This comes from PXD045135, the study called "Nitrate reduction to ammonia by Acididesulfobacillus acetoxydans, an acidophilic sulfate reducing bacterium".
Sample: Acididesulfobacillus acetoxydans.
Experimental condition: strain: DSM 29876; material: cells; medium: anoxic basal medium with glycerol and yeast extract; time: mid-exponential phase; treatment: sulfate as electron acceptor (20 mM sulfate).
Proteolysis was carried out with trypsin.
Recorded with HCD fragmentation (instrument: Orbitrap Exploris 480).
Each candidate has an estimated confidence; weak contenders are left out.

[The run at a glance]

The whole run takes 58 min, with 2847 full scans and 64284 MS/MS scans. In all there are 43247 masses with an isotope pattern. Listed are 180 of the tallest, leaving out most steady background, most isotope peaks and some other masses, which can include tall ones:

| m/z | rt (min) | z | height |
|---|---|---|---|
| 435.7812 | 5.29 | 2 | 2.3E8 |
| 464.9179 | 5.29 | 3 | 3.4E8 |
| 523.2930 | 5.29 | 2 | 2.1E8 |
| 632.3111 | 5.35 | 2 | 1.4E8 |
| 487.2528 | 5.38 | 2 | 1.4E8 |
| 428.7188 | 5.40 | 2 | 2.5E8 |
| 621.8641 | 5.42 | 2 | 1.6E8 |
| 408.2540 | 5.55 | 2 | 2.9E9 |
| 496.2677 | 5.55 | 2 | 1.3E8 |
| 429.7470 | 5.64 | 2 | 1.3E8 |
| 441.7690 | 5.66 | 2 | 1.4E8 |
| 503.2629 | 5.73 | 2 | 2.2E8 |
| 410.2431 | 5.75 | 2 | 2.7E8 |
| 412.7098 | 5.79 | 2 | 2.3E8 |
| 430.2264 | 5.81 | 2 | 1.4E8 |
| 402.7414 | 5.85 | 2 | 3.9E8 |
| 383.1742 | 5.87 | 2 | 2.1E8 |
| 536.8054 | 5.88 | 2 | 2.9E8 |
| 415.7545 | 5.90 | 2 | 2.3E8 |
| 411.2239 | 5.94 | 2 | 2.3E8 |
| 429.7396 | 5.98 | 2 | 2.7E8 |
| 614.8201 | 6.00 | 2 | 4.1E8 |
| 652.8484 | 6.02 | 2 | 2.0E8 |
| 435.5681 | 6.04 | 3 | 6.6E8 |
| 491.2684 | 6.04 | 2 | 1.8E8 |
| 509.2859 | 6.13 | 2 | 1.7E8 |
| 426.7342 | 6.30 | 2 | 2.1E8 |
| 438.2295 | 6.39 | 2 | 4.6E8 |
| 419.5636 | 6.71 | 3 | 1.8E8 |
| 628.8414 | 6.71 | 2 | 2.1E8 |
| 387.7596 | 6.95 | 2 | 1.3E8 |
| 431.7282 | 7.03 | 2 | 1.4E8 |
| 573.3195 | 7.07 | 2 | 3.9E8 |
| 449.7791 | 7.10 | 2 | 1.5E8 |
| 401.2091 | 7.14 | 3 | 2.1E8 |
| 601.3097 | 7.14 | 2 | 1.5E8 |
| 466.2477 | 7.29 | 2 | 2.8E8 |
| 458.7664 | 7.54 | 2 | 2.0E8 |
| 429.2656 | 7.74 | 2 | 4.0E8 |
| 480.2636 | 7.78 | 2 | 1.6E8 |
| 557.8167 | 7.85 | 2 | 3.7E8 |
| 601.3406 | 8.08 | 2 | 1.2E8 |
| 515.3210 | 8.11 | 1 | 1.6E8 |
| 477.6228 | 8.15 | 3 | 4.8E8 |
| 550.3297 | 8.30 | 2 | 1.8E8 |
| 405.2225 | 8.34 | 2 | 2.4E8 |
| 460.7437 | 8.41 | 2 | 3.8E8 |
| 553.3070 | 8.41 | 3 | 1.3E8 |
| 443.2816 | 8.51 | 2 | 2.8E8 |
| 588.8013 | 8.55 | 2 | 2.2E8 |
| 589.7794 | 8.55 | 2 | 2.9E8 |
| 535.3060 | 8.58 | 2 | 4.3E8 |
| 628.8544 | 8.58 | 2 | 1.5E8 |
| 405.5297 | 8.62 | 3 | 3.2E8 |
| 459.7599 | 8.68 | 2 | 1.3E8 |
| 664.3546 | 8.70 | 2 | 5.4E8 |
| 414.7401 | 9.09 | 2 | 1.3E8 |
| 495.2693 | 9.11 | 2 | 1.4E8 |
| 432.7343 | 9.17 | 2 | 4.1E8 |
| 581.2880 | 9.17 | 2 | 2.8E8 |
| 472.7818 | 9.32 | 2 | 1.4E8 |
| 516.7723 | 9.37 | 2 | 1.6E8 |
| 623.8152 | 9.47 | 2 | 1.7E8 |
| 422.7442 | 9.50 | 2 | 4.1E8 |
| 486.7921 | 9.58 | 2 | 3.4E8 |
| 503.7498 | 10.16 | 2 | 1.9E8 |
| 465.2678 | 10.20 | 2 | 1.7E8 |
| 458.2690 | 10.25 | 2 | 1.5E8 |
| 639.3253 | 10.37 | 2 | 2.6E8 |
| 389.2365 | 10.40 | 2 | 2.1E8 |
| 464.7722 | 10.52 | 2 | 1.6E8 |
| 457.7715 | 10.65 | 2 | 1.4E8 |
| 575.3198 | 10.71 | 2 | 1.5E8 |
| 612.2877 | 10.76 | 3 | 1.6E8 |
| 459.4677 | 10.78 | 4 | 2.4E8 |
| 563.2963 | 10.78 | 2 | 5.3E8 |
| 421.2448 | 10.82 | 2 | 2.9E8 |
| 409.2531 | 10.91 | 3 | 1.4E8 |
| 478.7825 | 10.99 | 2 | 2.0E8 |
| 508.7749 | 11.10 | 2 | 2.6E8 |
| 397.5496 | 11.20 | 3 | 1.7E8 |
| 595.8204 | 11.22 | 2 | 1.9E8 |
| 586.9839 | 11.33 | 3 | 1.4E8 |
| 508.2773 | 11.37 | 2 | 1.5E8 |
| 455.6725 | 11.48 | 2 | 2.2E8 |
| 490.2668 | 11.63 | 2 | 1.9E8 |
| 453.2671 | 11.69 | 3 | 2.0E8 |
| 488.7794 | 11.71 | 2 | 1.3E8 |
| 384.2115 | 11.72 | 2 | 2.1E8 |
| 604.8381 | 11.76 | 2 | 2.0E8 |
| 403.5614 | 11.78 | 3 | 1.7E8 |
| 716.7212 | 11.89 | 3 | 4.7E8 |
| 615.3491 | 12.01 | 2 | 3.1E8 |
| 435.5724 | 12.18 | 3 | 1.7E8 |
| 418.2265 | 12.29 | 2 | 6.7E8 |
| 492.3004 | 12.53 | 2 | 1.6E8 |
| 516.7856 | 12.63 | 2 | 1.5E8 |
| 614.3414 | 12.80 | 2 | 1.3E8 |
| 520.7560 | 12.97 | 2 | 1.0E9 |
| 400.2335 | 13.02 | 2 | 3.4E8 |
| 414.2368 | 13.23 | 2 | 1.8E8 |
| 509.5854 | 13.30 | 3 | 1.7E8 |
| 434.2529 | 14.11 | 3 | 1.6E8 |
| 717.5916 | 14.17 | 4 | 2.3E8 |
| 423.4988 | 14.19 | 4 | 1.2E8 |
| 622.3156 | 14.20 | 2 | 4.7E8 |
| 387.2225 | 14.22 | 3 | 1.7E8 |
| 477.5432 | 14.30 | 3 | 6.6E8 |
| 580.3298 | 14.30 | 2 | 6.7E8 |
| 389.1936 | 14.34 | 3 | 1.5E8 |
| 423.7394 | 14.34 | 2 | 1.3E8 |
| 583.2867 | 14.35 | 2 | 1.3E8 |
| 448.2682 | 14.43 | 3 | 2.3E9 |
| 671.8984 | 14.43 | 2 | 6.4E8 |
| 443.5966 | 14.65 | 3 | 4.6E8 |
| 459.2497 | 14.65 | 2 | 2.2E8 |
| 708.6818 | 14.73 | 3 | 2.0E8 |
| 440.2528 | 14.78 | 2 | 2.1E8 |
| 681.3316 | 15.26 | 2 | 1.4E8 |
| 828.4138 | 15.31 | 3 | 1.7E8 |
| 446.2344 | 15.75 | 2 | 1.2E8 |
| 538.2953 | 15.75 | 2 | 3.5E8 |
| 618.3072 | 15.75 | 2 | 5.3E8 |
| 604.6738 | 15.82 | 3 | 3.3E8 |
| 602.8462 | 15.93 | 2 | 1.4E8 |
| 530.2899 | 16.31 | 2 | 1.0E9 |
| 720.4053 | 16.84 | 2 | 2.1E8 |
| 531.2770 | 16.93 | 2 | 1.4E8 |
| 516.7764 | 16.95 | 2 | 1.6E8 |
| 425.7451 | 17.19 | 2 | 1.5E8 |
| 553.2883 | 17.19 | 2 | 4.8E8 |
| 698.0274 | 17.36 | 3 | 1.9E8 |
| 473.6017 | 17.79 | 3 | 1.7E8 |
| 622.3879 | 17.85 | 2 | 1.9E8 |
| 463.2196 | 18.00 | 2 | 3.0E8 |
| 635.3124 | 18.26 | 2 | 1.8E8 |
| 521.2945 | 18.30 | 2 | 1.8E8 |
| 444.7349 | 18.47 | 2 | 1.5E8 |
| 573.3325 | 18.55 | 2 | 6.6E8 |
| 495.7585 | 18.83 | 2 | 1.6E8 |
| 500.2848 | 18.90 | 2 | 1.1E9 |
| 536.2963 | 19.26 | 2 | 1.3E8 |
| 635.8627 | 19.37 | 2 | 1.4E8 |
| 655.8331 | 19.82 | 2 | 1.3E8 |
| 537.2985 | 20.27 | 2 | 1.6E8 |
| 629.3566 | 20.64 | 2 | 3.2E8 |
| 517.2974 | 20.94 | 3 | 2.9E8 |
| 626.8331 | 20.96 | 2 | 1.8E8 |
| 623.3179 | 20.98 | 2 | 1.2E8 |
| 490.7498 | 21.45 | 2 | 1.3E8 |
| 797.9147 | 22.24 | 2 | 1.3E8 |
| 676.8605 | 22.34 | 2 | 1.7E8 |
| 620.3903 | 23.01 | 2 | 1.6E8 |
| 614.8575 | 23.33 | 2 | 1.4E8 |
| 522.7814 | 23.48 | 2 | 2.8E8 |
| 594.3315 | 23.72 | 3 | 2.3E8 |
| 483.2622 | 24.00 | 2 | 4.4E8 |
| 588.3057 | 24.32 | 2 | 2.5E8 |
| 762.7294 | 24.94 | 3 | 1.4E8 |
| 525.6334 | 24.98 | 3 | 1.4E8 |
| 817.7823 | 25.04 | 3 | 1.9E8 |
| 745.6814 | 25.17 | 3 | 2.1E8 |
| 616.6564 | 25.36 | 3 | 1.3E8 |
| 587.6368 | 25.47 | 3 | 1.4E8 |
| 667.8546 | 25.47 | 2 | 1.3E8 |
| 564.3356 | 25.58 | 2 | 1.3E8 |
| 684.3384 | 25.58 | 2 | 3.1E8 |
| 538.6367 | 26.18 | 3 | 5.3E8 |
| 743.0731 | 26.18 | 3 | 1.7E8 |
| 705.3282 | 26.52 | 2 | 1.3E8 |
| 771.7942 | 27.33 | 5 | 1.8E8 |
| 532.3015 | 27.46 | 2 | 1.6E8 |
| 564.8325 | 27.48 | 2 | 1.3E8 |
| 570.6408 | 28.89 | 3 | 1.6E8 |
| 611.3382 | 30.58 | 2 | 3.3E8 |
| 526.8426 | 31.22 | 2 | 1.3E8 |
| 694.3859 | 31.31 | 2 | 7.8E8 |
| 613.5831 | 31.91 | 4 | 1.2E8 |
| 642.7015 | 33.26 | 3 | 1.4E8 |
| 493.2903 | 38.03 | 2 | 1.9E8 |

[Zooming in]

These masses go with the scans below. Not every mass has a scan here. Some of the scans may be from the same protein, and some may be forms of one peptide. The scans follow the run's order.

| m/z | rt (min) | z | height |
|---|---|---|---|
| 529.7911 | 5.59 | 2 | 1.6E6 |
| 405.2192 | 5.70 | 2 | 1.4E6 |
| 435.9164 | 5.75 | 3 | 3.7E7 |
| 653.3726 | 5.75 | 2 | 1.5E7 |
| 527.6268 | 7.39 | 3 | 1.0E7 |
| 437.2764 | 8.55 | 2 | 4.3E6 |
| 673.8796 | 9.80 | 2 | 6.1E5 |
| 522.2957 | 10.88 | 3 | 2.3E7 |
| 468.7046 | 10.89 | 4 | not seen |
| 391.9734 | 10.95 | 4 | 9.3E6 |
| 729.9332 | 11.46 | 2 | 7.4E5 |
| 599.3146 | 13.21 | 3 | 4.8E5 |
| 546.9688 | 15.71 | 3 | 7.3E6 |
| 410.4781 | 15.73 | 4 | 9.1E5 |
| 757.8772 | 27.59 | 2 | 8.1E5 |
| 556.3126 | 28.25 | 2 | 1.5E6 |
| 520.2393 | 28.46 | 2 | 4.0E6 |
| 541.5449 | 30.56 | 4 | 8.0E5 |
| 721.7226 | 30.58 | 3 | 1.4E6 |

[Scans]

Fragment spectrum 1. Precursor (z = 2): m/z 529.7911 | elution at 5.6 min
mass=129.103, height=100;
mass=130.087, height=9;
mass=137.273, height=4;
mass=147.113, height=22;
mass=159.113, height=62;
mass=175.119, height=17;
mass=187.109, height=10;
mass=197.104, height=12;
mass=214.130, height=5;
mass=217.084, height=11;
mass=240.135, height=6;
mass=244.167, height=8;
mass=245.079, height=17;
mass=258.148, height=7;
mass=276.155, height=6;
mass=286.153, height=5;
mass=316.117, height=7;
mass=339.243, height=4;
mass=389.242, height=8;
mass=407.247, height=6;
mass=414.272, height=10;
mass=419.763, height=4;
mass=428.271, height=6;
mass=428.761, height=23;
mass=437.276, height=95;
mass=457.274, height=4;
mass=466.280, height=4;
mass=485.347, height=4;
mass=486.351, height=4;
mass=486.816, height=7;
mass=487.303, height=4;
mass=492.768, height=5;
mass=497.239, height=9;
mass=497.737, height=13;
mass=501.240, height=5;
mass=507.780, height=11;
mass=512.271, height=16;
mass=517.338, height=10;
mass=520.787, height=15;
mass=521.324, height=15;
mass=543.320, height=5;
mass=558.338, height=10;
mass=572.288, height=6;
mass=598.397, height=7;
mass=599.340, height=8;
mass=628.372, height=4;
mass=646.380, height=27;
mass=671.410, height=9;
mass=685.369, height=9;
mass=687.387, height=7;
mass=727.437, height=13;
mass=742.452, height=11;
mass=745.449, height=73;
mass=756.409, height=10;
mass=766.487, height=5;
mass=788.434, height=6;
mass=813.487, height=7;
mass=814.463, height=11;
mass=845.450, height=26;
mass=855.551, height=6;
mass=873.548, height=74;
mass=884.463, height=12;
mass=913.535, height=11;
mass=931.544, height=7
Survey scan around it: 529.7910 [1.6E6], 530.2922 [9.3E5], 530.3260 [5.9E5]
Best hit: GRGTEALAQR
Reliability: 99%
From: Dihydroorotate dehydrogenase, electron transfer subunit, iron-sulphur cluster binding domain protein (DEACI_0145, A0A8S0Y4B7)
Identified fragments: 175.119 y1, 197.104 b2-NH3, 214.130 b2, 286.153 y2-NH3, 487.303 y4, 492.768 y9-NH3^2, 501.240 b5, 520.787 parent-H2O^2, 558.338 y5, 572.288 b6, 685.369 b7, 687.387 y6, 756.409 b8, 788.434 y7, 845.450 y8, 884.463 b9
Probably co-isolated: SVKVEKLEK [z=2] - 147.113 y1, 187.109 b2, 276.155 y2, 389.242 y3, 414.272 b4, 517.338 y4, 543.320 b5, 646.380 y5, 671.410 b6, 745.449 y6, 873.548 y7, 913.535 b8

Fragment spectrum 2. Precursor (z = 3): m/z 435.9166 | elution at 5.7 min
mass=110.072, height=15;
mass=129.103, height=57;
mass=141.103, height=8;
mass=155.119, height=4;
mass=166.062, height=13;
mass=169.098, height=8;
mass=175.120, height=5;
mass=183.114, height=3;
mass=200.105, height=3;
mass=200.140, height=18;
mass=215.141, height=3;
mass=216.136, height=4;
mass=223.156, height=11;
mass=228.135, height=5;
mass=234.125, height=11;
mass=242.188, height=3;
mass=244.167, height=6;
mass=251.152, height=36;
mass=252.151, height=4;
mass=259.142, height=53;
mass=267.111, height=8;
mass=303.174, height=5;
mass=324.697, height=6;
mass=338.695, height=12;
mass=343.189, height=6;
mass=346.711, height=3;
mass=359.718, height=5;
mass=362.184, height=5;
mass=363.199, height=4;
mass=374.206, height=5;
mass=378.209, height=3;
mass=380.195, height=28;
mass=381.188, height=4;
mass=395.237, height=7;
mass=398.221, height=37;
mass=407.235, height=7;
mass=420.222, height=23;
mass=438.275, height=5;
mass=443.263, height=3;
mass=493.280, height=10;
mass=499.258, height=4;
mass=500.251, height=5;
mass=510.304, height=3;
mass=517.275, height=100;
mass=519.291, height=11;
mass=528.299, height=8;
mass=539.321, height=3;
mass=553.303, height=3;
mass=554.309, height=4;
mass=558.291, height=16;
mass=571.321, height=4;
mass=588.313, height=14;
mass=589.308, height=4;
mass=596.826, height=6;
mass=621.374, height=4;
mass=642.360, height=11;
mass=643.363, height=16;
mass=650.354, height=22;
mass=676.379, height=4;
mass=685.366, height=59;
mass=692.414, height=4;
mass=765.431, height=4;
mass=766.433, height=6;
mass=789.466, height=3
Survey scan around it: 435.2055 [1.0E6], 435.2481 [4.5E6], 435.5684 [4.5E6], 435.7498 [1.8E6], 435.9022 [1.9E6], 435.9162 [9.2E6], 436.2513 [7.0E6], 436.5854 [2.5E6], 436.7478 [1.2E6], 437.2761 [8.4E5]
Best hit: LHELKPAPGSTR
Reliability: 99%
From: Large ribosomal subunit protein uL15 (rplO, A0A8S0X3J8)
Identified fragments: 110.072 immonium H, 141.103 internal PA-CO, 169.098 internal PA, 175.120 y1, 223.156 a2, 242.188 internal LK, 251.152 b2, 259.142 y5^2, 267.111 internal HE, 343.189 y7^2, 359.718 b6^2, 362.184 b3-H2O, 363.199 y3, 380.195 b3, 395.237 b7^2, 398.221 y11^3, 407.235 y8^2, 420.222 y4, 493.280 b4, 500.251 y5-NH3, 517.275 y5, 519.291 y10-H2O^2, 528.299 y10^2, 588.313 y6, 596.826 y11^2, 621.374 b5, 685.366 y7, 789.466 b7
Probably co-isolated: SKIDGGPPDYKK [z=3] - 216.136 b2, 438.275 y3, 553.303 y4, 558.291 b6, 650.354 y5

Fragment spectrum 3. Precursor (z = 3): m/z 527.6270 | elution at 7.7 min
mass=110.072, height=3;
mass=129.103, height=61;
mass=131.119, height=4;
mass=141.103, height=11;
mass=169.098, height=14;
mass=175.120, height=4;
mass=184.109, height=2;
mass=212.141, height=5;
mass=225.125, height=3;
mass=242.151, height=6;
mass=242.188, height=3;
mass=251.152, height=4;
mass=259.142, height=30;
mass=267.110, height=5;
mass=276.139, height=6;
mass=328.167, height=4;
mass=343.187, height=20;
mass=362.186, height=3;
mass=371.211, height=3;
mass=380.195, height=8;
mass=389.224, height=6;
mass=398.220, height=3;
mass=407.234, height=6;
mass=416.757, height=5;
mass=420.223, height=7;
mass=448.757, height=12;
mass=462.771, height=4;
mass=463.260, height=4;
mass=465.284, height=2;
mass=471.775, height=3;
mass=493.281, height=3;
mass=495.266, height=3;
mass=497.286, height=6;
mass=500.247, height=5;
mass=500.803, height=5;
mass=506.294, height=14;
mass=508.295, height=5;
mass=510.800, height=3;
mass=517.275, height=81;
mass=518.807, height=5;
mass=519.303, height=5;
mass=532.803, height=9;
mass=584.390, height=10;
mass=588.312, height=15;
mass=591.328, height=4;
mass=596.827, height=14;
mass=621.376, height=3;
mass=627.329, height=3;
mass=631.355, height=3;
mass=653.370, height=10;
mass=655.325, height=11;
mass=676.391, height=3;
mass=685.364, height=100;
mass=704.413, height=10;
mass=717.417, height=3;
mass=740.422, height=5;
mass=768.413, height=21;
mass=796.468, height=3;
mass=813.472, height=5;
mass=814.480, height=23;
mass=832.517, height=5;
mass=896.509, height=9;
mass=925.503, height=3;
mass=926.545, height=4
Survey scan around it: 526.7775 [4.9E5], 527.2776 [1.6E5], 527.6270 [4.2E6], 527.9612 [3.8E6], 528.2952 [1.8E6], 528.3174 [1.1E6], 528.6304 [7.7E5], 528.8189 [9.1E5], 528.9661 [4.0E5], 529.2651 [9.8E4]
Relative to scan 2, the neutral mass is about 275.13 Da heavier. Recurring here: that scan's y5, y5^2, y6, y7, y7^2, y8^2, y11^2 and y11^3. Shifted by that mass, divided by the ion's charge: scan 2's b3 to 655.325 (b5 here), b4 to 768.413 (b6 here), b5 to 896.509 (b7 here), b6^2 to 497.286 (b8^2 here), b7^2 to 532.803 (b9^2 here).
Best hit: M(+15.99)KLHELKPAPGSTR
Reliability: 99%
From: Large ribosomal subunit protein uL15 (rplO, A0A8S0X3J8)
Identified fragments: 110.072 immonium H, 141.103 internal PA-CO, 169.098 internal PA, 175.120 y1, 212.141 b2-CH4SO, 242.188 internal KL, 251.152 internal LH, 259.142 y5^2, 267.110 internal HE, 276.139 b2, 328.167 b5^2, 343.187 y7^2, 362.186 internal LHE-H2O, 371.211 b3-H2O, 380.195 internal LHE, 389.224 b3, 398.220 y11^3, 407.234 y8^2, 420.223 y4, 448.757 b7^2, 493.281 internal LHEL, 497.286 b8^2, 500.247 y5-NH3, 506.294 parent-CH4SO^3, 517.275 y5, 532.803 b9^2, 588.312 y6, 591.328 b5-CH4SO, 596.827 y11^2, 627.329 a5, 653.370 y12^2, 655.325 b5, 685.364 y7, 704.413 b6-CH4SO, 717.417 y13^2, 768.413 b6, 896.509 b7, 926.545 y9

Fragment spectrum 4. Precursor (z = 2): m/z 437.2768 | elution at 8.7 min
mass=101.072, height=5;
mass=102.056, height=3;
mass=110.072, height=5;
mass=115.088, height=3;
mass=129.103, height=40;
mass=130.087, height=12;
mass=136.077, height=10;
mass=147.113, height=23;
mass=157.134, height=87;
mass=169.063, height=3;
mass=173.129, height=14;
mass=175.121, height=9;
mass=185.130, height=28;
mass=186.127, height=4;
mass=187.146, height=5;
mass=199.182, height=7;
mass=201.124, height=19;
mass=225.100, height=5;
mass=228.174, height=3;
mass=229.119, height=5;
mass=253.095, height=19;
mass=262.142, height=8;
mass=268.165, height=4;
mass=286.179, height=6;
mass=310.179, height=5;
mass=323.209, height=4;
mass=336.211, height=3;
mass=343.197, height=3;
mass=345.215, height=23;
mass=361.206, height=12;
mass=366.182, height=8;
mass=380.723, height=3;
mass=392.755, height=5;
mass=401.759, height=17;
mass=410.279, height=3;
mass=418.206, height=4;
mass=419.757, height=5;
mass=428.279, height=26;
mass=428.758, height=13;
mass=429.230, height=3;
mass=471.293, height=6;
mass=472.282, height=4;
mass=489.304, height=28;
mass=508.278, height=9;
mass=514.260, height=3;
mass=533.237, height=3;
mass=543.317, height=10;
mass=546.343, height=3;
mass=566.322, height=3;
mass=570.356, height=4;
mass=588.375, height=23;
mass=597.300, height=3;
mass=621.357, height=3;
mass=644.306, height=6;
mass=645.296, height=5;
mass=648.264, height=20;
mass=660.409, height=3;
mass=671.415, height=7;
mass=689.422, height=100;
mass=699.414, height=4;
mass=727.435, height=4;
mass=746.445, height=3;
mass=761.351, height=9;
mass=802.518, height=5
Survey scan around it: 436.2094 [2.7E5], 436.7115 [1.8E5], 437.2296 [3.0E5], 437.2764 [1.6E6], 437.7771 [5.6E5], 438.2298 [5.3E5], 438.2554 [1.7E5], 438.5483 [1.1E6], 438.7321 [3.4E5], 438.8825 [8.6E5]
Best hit: ALTVKVDK
Reliability: 99%
From: Large ribosomal subunit protein uL15 (rplO, A0A8S0X3J8)
Identified fragments: 129.103 y1-H2O, 130.087 y1-NH3, 147.113 y1, 157.134 a2, 173.129 internal TV-CO, 185.130 b2, 201.124 internal TV, 228.174 internal VK, 262.142 y2, 268.165 b3-H2O, 286.179 b3, 336.211 y6-H2O^2, 343.197 y3-H2O, 345.215 y6^2, 361.206 y3, 392.755 y7-H2O^2, 401.759 y7^2, 428.758 parent-NH3^2, 471.293 y4-H2O, 472.282 y4-NH3, 489.304 y4, 570.356 y5-H2O, 588.375 y5, 671.415 y6-H2O, 689.422 y6, 727.435 b7, 802.518 y7

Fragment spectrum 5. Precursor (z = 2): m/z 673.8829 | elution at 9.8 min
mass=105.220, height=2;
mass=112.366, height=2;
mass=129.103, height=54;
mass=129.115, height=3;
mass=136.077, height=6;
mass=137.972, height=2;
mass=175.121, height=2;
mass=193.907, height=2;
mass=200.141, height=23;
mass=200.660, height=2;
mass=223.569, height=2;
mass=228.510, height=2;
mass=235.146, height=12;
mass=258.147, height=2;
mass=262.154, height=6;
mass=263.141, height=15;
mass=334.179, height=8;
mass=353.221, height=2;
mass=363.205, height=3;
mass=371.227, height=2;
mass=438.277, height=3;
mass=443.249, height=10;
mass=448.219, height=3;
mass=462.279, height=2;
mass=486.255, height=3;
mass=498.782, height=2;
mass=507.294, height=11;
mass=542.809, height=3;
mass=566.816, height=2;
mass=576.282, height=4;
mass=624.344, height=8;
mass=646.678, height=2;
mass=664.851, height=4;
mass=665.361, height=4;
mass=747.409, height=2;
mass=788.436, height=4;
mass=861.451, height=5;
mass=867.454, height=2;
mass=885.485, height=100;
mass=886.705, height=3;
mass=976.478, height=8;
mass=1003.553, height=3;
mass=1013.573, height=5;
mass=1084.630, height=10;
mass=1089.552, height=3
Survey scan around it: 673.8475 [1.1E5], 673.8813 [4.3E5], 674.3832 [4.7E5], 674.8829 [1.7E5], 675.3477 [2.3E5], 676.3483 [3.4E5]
Best hit: VYAKPLVQGESR
Reliability: 99%
From: DUF4446 family protein (DEACI_0440, A0A8S0WVR8)
Identified fragments: 129.115 immonium R, 136.077 immonium Y, 175.121 y1, 200.141 internal AK, 235.146 a2, 262.154 y2, 263.141 b2, 334.179 b3, 363.205 internal YAK, 438.277 internal PLVQ, 443.249 y8^2, 448.219 y4, 462.279 b4, 498.782 y9-NH3^2, 507.294 y9^2, 542.809 y10^2, 576.282 y5, 624.344 y11^2, 665.361 parent-NH3^2, 788.436 y7, 867.454 y8-H2O, 885.485 y8, 1013.573 y9, 1084.630 y10

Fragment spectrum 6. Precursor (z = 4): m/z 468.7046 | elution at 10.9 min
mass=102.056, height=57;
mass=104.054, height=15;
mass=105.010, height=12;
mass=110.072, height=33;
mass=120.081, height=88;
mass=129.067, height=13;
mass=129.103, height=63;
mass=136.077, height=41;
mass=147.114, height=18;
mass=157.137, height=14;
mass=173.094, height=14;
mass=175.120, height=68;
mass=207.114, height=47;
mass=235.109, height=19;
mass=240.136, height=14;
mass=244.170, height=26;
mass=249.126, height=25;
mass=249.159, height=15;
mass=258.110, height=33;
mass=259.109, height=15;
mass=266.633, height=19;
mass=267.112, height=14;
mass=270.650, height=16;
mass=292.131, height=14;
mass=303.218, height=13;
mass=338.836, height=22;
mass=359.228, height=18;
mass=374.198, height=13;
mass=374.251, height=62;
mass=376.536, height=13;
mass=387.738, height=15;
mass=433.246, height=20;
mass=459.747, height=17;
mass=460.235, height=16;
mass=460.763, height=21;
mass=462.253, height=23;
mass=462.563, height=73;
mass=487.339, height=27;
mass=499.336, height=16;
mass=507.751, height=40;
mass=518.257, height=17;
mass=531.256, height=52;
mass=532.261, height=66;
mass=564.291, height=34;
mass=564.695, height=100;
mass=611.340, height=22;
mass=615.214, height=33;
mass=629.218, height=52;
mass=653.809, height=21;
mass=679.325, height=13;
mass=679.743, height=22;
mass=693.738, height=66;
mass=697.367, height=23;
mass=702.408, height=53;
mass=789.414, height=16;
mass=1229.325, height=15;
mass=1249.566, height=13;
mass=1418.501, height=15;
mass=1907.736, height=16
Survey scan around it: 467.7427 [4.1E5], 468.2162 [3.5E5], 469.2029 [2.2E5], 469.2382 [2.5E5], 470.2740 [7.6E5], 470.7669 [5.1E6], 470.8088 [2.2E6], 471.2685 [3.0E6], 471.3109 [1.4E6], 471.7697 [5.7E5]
Best hit: not identified

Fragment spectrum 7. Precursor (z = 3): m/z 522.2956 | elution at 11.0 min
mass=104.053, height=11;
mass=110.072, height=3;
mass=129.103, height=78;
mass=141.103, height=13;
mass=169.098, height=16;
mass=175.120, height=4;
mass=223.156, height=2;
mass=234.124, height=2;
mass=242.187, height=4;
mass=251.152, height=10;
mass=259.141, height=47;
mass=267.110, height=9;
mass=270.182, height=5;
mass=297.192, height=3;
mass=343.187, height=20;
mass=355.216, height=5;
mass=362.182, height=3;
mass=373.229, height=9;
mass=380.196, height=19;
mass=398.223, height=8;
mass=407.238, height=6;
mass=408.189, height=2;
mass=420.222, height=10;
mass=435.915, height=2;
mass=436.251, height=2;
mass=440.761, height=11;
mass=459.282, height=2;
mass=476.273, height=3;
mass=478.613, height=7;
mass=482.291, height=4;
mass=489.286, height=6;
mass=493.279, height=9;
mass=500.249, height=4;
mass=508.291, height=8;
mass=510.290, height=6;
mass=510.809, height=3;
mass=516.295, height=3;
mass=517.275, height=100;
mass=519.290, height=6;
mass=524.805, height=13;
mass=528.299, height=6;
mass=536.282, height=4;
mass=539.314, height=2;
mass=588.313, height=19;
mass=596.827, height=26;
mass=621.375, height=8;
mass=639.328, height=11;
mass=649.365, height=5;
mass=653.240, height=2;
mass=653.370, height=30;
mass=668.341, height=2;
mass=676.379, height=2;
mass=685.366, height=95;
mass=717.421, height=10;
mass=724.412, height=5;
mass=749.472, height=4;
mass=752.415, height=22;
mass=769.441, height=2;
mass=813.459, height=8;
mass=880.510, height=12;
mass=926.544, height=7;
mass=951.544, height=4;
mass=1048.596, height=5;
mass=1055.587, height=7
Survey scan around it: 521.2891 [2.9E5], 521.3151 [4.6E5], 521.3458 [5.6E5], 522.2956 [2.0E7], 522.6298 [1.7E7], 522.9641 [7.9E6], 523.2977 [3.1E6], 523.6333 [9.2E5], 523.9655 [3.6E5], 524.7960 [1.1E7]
Against scan 3, this peptide measures about 15.99 Da lighter. Shared peaks include scan 3's y7, y7^2, y8^2, y9, y11^2, y11^3, y12^2 and y13^2. Shifted by that mass, divided by the ion's charge: scan 3's b3 to 373.229, b5 to 639.328, b6 to 752.415, b7 to 880.510, b7^2 to 440.761.
Best hit: MKLHELKPAPGSTR
Reliability: 99%
From: Large ribosomal subunit protein uL15 (rplO, A0A8S0X3J8)
Identified fragments: 104.053 immonium M, 110.072 immonium H, 141.103 internal PA-CO, 169.098 internal PA, 175.120 y1, 223.156 internal LH-CO, 242.187 internal KL, 251.152 internal LH, 259.141 y5^2, 267.110 internal HE, 297.192 internal KPA, 343.187 y7^2, 355.216 b3-H2O, 362.182 internal LHE-H2O, 373.229 b3, 380.196 internal LHE, 398.223 y11^3, 407.238 y8^2, 420.222 y4, 435.915 y12^3, 436.251 y12^3+i, 440.761 b7^2, 478.613 y13^3, 482.291 a4, 489.286 b8^2, 493.279 internal LHEL, 500.249 y5-NH3, 508.291 internal KLHE, 510.290 b4, 516.295 parent-H2O^3, 517.275 y5, 519.290 y10-H2O^2, 524.805 b9^2, 528.299 y10^2, 588.313 y6, 596.827 y11^2, 639.328 b5, 653.370 y12^2, 668.341 y7-NH3, 685.366 y7, 717.421 y13^2, 752.415 b6, 813.459 y8, 880.510 b7, 926.544 y9, 1048.596 b9, 1055.587 y10

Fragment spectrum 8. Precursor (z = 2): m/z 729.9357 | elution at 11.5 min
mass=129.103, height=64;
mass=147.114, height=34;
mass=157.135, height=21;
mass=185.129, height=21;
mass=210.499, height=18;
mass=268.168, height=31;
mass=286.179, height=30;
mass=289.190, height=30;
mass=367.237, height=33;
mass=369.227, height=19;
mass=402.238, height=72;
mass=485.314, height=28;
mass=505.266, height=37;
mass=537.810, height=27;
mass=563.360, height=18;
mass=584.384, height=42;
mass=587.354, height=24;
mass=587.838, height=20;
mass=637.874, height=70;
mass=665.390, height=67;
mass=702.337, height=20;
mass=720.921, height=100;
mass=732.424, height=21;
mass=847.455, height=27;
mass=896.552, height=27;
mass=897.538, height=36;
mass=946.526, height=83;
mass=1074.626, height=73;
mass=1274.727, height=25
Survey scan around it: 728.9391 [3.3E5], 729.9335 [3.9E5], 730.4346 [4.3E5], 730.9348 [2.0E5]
Compared with scan 4, the neutral mass is about 585.32 Da heavier. Shared peaks include scan 4's b2, b3 and y1. Moved by the same mass, divided by the ion's charge: that scan's y2 to 847.455 (y8 here), y3 to 946.526 (y9 here), y4 to 1074.626 (y10 here), y6 to 1274.727 (y12 here), y6^2 to 637.874 (y12^2 here).
Best hit: ALTVKVDKVSEAAK
Reliability: 99%
From: Large ribosomal subunit protein uL15 (rplO, A0A8S0X3J8)
Identified fragments: 129.103 y1-H2O, 147.114 y1, 157.135 a2, 185.129 b2, 268.168 b3-H2O, 286.179 b3, 289.190 y3, 367.237 b4-H2O, 505.266 y5, 537.810 y10^2, 587.354 y11^2, 637.874 y12^2, 720.921 parent-H2O^2, 732.424 y7, 847.455 y8, 946.526 y9, 1074.626 y10, 1274.727 y12

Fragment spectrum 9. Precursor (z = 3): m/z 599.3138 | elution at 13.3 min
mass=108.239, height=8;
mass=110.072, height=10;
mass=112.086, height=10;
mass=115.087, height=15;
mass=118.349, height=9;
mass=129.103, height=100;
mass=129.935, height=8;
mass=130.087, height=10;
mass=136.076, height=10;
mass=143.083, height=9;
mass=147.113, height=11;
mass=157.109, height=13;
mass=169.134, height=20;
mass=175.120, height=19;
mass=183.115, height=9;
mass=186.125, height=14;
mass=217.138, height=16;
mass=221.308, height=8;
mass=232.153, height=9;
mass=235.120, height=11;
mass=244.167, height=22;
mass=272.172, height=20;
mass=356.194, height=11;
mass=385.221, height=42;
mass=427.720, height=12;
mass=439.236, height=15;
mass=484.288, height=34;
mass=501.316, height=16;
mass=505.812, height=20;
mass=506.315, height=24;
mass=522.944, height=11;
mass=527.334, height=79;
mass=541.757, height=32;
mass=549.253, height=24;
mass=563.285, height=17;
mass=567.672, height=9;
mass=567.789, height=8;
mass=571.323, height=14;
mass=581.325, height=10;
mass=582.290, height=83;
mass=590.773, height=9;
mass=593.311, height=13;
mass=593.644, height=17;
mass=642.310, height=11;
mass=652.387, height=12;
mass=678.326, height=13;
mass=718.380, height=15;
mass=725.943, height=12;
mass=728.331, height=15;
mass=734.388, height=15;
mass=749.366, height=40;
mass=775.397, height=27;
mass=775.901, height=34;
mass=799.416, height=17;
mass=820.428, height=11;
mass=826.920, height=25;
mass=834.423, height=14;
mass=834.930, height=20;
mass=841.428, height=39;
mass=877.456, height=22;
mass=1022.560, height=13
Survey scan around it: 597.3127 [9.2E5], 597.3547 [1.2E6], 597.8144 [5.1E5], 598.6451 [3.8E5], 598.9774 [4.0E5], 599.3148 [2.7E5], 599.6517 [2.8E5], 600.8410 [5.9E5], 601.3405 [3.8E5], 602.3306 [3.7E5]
Best hit: KAEYVASAVKADQYPR
Reliability: 90%
From: Probable GTP-binding protein EngB (engB, A0A8S0WVA2)
Identified fragments: 112.086 immonium R-NH3, 136.076 immonium Y, 157.109 y1-H2O, 175.120 y1, 183.115 b2-NH3, 272.172 y2, 439.236 y7^2, 563.285 y4, 567.789 y10^2, 593.311 parent-H2O^3, 593.644 parent-NH3^3, 678.326 y5, 734.388 y13^2, 749.366 y6, 820.428 b8, 834.423 y15^2, 834.930 y15^2+i, 877.456 y7

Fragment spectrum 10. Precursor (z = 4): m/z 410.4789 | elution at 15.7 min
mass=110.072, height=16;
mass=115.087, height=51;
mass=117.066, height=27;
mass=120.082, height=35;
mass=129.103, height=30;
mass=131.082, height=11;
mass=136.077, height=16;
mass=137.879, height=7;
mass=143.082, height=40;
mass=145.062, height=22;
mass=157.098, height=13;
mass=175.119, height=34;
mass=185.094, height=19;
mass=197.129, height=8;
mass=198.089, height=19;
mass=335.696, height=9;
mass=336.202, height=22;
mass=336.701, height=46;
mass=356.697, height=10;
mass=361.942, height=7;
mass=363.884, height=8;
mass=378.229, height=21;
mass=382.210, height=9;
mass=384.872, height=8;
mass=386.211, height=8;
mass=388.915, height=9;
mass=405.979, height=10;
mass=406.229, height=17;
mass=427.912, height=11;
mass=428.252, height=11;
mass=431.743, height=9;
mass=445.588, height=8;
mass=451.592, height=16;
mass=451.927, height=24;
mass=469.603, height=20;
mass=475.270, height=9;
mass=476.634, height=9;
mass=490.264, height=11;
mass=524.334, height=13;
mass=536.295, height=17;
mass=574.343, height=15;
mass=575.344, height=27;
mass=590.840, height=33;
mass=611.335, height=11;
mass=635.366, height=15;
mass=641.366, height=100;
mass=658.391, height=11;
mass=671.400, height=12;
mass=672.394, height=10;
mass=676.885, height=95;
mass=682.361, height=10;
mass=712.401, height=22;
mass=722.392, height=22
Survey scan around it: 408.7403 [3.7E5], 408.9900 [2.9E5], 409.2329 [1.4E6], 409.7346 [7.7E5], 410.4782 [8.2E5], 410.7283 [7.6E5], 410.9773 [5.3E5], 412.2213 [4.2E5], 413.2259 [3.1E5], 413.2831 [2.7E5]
Best hit: GSAAATARPGQFLHVR
Reliability: 99%
From: Dihydroorotate dehydrogenase, electron transfer subunit, iron-sulphur cluster binding domain protein (DEACI_0145, A0A8S0Y4B7)
Identified fragments: 110.072 immonium H, 115.087 internal AA-CO, 117.066 a2, 120.082 immonium F, 143.082 internal AA, 145.062 b2, 175.119 y1, 198.089 b3-H2O, 336.202 y5^2, 405.979 parent-H2O^4, 406.229 parent-H2O^4+i, 427.912 y11^3, 451.592 y12^3, 451.927 y12^3+i, 475.270 y13^3, 524.334 y4, 590.840 y10^2, 641.366 y11^2, 671.400 y5, 676.885 y12^2, 712.401 y13^2

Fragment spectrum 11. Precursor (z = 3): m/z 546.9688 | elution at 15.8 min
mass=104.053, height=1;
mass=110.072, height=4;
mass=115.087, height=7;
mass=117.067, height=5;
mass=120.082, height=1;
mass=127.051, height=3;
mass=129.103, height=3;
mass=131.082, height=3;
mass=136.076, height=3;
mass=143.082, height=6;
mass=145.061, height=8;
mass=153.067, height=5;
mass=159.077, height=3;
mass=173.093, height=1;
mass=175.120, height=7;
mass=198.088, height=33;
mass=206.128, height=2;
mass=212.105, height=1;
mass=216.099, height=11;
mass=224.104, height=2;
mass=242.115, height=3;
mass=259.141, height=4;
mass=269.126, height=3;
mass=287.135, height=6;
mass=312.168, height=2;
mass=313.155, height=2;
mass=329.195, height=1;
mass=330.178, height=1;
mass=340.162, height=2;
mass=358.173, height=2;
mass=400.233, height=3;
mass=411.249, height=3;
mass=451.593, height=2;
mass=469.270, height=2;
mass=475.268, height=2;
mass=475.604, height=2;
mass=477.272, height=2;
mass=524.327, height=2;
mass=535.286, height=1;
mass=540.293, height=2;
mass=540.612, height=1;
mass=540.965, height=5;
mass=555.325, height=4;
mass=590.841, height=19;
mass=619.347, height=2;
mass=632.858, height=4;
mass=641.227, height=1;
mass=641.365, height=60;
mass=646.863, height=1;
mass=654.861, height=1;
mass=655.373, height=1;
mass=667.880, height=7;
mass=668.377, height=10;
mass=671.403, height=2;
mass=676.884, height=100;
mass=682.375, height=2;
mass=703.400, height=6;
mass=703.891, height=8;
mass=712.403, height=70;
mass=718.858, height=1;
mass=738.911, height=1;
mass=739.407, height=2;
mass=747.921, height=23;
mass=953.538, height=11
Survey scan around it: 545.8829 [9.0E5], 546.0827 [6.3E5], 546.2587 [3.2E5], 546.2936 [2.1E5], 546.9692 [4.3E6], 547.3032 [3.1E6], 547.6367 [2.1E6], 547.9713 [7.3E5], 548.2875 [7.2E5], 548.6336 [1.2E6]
Same neutral mass as scan 10, at another charge and at about the same time. The peaks in common include scan 10's y1, y4, y5, y10^2, y11^2, y12^2, y13^2 and y13^3.
Best hit: GSAAATARPGQFLHVR
Reliability: 99%
From: Dihydroorotate dehydrogenase, electron transfer subunit, iron-sulphur cluster binding domain protein (DEACI_0145, A0A8S0Y4B7)
Identified fragments: 110.072 immonium H, 115.087 internal AA-CO, 117.067 a2, 120.082 immonium F, 127.051 b2-H2O, 131.082 internal SA-CO, 143.082 internal AA, 145.061 b2, 159.077 internal SA, 173.093 internal AT, 175.120 y1, 198.088 b3-H2O, 206.128 y3^2, 216.099 b3, 259.141 a4, 269.126 b4-H2O, 287.135 b4, 329.195 internal TAR, 330.178 a5, 340.162 b5-H2O, 358.173 b5, 400.233 y6^2, 411.249 y3, 475.268 y13^3, 475.604 y13^3+i, 477.272 y8^2, 524.327 y4, 540.965 parent-H2O^3, 555.325 y9^2, 590.841 y10^2, 632.858 y11-NH3^2, 641.365 y11^2, 667.880 y12-H2O^2, 668.377 y12-NH3^2, 671.403 y5, 676.884 y12^2, 703.400 y13-H2O^2, 703.891 y13-NH3^2, 712.403 y13^2, 738.911 y14-H2O^2, 739.407 y14-NH3^2, 747.921 y14^2, 953.538 y8

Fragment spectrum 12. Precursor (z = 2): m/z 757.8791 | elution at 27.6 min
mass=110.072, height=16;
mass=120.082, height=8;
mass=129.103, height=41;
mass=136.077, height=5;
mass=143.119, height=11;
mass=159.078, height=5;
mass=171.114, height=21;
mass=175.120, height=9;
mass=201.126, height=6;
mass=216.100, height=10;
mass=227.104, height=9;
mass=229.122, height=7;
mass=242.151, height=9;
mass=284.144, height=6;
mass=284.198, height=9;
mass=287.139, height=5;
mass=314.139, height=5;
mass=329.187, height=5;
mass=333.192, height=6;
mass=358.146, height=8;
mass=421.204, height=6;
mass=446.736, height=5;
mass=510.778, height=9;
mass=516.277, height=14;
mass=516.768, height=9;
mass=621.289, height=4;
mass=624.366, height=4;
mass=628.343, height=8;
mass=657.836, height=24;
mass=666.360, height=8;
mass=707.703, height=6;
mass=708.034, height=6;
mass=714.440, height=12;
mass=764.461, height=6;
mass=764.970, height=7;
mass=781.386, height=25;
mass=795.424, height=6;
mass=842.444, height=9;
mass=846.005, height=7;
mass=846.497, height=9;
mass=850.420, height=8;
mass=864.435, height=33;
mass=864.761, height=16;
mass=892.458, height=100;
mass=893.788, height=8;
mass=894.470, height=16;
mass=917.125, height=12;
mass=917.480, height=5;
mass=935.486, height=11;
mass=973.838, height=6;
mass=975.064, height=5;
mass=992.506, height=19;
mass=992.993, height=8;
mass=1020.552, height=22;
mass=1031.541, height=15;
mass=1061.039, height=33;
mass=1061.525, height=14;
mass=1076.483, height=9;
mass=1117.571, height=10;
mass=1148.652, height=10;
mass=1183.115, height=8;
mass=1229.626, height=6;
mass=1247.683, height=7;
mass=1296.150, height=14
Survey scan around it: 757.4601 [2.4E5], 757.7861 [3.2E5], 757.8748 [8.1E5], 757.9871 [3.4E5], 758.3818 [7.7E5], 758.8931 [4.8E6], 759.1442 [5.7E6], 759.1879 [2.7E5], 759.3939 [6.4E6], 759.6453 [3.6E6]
Best hit: AEPWHLGYLDSAR
Reliability: 99%
From: Ferritin-related protein (DEACI_1638, A0A8S0Y2M6)
Identified fragments: 110.072 immonium H, 136.077 immonium Y, 175.120 y1, 333.192 y3, 516.277 y9^2, 621.289 b5, 657.836 y11^2, 781.386 y7, 894.470 y8, 1031.541 y9

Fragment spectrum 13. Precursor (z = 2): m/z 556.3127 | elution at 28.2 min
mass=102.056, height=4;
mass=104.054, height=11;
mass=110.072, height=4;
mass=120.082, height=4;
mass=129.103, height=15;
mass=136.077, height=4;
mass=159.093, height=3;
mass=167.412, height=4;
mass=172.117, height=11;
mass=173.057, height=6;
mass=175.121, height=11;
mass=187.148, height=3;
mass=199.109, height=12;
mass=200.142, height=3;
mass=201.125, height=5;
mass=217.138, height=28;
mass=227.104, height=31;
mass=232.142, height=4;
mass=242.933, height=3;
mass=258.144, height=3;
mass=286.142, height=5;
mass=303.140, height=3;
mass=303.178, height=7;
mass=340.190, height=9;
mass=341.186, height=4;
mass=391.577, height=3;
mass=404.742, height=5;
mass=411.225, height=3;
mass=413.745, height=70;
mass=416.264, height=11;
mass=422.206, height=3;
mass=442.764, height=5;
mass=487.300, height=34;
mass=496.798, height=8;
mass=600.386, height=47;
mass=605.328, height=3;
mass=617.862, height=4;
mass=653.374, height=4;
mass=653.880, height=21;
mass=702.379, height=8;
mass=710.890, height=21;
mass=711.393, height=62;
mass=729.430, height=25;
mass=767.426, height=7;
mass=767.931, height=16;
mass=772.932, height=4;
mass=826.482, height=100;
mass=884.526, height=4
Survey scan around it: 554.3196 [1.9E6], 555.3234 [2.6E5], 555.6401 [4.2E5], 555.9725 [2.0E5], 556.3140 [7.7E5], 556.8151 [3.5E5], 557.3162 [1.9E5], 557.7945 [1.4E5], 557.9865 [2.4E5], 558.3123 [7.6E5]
Best hit: DGLPEIALAGR
Reliability: 99%
From: Probable GTP-binding protein EngB (engB, A0A8S0WVA2)
Identified fragments: 102.056 immonium E, 173.057 b2, 175.121 y1, 199.109 internal PE-CO, 227.104 internal PE, 232.142 y2, 258.144 a3, 286.142 b3, 303.178 y3, 340.190 internal LPE, 404.742 y8-H2O^2, 411.225 internal PEIA, 413.745 y8^2, 416.264 y4, 487.300 y5, 600.386 y6, 729.430 y7, 826.482 y8

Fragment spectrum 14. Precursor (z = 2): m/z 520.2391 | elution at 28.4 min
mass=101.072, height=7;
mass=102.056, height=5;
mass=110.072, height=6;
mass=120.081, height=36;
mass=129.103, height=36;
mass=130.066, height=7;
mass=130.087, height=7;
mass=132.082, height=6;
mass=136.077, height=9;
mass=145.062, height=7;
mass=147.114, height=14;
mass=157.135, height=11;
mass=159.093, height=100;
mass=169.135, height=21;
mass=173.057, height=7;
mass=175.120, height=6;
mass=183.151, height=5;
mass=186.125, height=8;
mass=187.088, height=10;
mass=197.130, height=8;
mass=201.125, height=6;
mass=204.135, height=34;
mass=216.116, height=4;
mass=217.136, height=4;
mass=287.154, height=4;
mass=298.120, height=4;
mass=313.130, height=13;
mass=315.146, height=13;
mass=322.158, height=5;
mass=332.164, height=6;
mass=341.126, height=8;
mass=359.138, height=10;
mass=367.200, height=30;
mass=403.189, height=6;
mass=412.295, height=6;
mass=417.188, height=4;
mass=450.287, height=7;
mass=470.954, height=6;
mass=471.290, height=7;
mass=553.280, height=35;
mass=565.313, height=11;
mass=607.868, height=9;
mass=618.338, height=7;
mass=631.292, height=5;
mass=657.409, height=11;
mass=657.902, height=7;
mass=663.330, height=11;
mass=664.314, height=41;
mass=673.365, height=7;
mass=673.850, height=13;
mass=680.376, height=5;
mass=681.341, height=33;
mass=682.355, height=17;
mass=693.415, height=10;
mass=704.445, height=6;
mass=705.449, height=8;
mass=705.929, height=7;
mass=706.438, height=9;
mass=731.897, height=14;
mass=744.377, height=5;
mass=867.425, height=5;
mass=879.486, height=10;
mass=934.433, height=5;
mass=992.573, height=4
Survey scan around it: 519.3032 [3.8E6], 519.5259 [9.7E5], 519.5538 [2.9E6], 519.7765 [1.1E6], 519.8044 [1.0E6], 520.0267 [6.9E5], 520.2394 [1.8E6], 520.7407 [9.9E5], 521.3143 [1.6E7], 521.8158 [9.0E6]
Best hit: DGWQWYGK
Reliability: 99%
From: 4Fe-4S ferredoxin, iron-sulfur binding domain protein (DEACI_1576, A0A8S0VWI9)
Identified fragments: 101.072 immonium Q, 129.103 y1-H2O, 130.087 y1-NH3, 136.077 immonium Y, 145.062 a2, 147.114 y1, 159.093 immonium W, 173.057 b2, 186.125 y2-H2O, 204.135 y2, 287.154 internal WQ-CO, 315.146 internal WQ, 341.126 b3-H2O, 359.138 b3, 367.200 y3, 553.280 y4, 664.314 y5-NH3, 681.341 y5, 867.425 y6

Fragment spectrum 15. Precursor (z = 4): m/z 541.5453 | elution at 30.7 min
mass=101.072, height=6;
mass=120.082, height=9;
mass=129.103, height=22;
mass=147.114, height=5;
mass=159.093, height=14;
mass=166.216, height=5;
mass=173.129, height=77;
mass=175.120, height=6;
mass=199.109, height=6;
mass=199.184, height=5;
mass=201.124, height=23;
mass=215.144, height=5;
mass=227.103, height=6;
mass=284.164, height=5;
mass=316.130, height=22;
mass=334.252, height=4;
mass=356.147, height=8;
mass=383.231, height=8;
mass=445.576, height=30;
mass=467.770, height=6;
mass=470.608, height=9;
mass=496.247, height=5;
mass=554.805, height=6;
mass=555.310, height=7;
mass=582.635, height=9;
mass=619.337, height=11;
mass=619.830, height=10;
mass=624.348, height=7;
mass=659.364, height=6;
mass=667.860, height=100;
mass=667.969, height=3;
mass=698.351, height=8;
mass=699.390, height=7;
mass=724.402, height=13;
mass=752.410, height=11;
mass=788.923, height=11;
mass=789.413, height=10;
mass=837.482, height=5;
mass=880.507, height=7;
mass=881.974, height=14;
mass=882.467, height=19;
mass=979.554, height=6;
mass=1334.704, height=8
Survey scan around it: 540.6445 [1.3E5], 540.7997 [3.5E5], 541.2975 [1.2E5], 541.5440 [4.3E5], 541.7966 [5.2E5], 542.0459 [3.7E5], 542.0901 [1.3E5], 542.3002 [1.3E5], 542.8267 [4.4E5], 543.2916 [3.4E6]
Best hit: TVTVWEIPEEVKQKYASR
Reliability: 99%
From: 4Fe-4S ferredoxin, iron-sulfur binding domain protein (DEACI_1576, A0A8S0VWI9)
Identified fragments: 101.072 immonium Q, 159.093 immonium W, 173.129 a2, 175.120 y1, 199.109 internal PE-CO, 201.124 b2, 227.103 internal PE, 284.164 b3-H2O, 316.130 internal WE, 356.147 internal PEE, 383.231 b4-H2O, 445.576 y11^3, 496.247 y4, 554.805 y9^2, 555.310 y9^2+i, 619.337 y10^2, 624.348 y5, 667.860 y11^2, 698.351 b6-H2O, 724.402 y12^2, 752.410 y6, 788.923 y13^2, 880.507 y7, 881.974 y14^2, 882.467 y14^2+i, 1334.704 y11

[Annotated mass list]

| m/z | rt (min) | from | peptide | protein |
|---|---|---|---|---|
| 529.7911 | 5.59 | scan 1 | GRGTEALAQR | Dihydroorotate dehydrogenase, electron transfer subunit, iron-sulphur cluster binding domain protein (A0A8S0Y4B7) |
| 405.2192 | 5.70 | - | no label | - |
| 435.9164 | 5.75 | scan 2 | LHELKPAPGSTR | rplO |
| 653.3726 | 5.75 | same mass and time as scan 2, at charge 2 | LHELKPAPGSTR | rplO |
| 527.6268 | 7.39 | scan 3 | M(+15.99)KLHELKPAPGSTR | rplO |
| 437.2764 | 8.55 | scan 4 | ALTVKVDK | rplO |
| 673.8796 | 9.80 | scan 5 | VYAKPLVQGESR | DUF4446 family protein (A0A8S0WVR8) |
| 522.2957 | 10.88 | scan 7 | MKLHELKPAPGSTR | rplO |
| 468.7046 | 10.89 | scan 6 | no label | - |
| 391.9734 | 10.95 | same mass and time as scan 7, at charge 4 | MKLHELKPAPGSTR | rplO |
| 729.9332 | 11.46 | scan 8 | ALTVKVDKVSEAAK | rplO |
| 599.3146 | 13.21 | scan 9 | KAEYVASAVKADQYPR | engB |
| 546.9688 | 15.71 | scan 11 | GSAAATARPGQFLHVR | Dihydroorotate dehydrogenase, electron transfer subunit, iron-sulphur cluster binding domain protein (A0A8S0Y4B7) |
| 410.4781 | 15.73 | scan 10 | GSAAATARPGQFLHVR | Dihydroorotate dehydrogenase, electron transfer subunit, iron-sulphur cluster binding domain protein (A0A8S0Y4B7) |
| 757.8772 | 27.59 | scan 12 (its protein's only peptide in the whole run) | AEPWHLGYLDSAR | Ferritin-related protein (A0A8S0Y2M6) (rests on one peptide) |
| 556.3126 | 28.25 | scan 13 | DGLPEIALAGR | engB |
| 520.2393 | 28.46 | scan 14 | DGWQWYGK | 4Fe-4S ferredoxin, iron-sulfur binding domain protein (A0A8S0VWI9) |
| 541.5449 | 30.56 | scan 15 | TVTVWEIPEEVKQKYASR | 4Fe-4S ferredoxin, iron-sulfur binding domain protein (A0A8S0VWI9) |
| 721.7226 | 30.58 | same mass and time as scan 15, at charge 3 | TVTVWEIPEEVKQKYASR | 4Fe-4S ferredoxin, iron-sulfur binding domain protein (A0A8S0VWI9) |

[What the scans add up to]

- Scans 1, 10 and 11: 2 peptides of Dihydroorotate dehydrogenase, electron transfer subunit, iron-sulphur cluster binding domain protein (DEACI_0145, A0A8S0Y4B7). These scans cover residues 28-43 and 76-85 of its 338 residues.
- Scans 2, 3, 4, 7 and 8: 4 peptides of Large ribosomal subunit protein uL15 (rplO, A0A8S0X3J8). These scans cover residues 1-14 and 121-134 of its 147 residues.
- Scans 9 and 13: 2 peptides of Probable GTP-binding protein EngB (engB, A0A8S0WVA2). These scans cover residues 5-31 of its 198 residues.
- Scans 14 and 15: 2 peptides of 4Fe-4S ferredoxin, iron-sulfur binding domain protein (DEACI_1576, A0A8S0VWI9). These scans cover residues 156-181 of its 206 residues.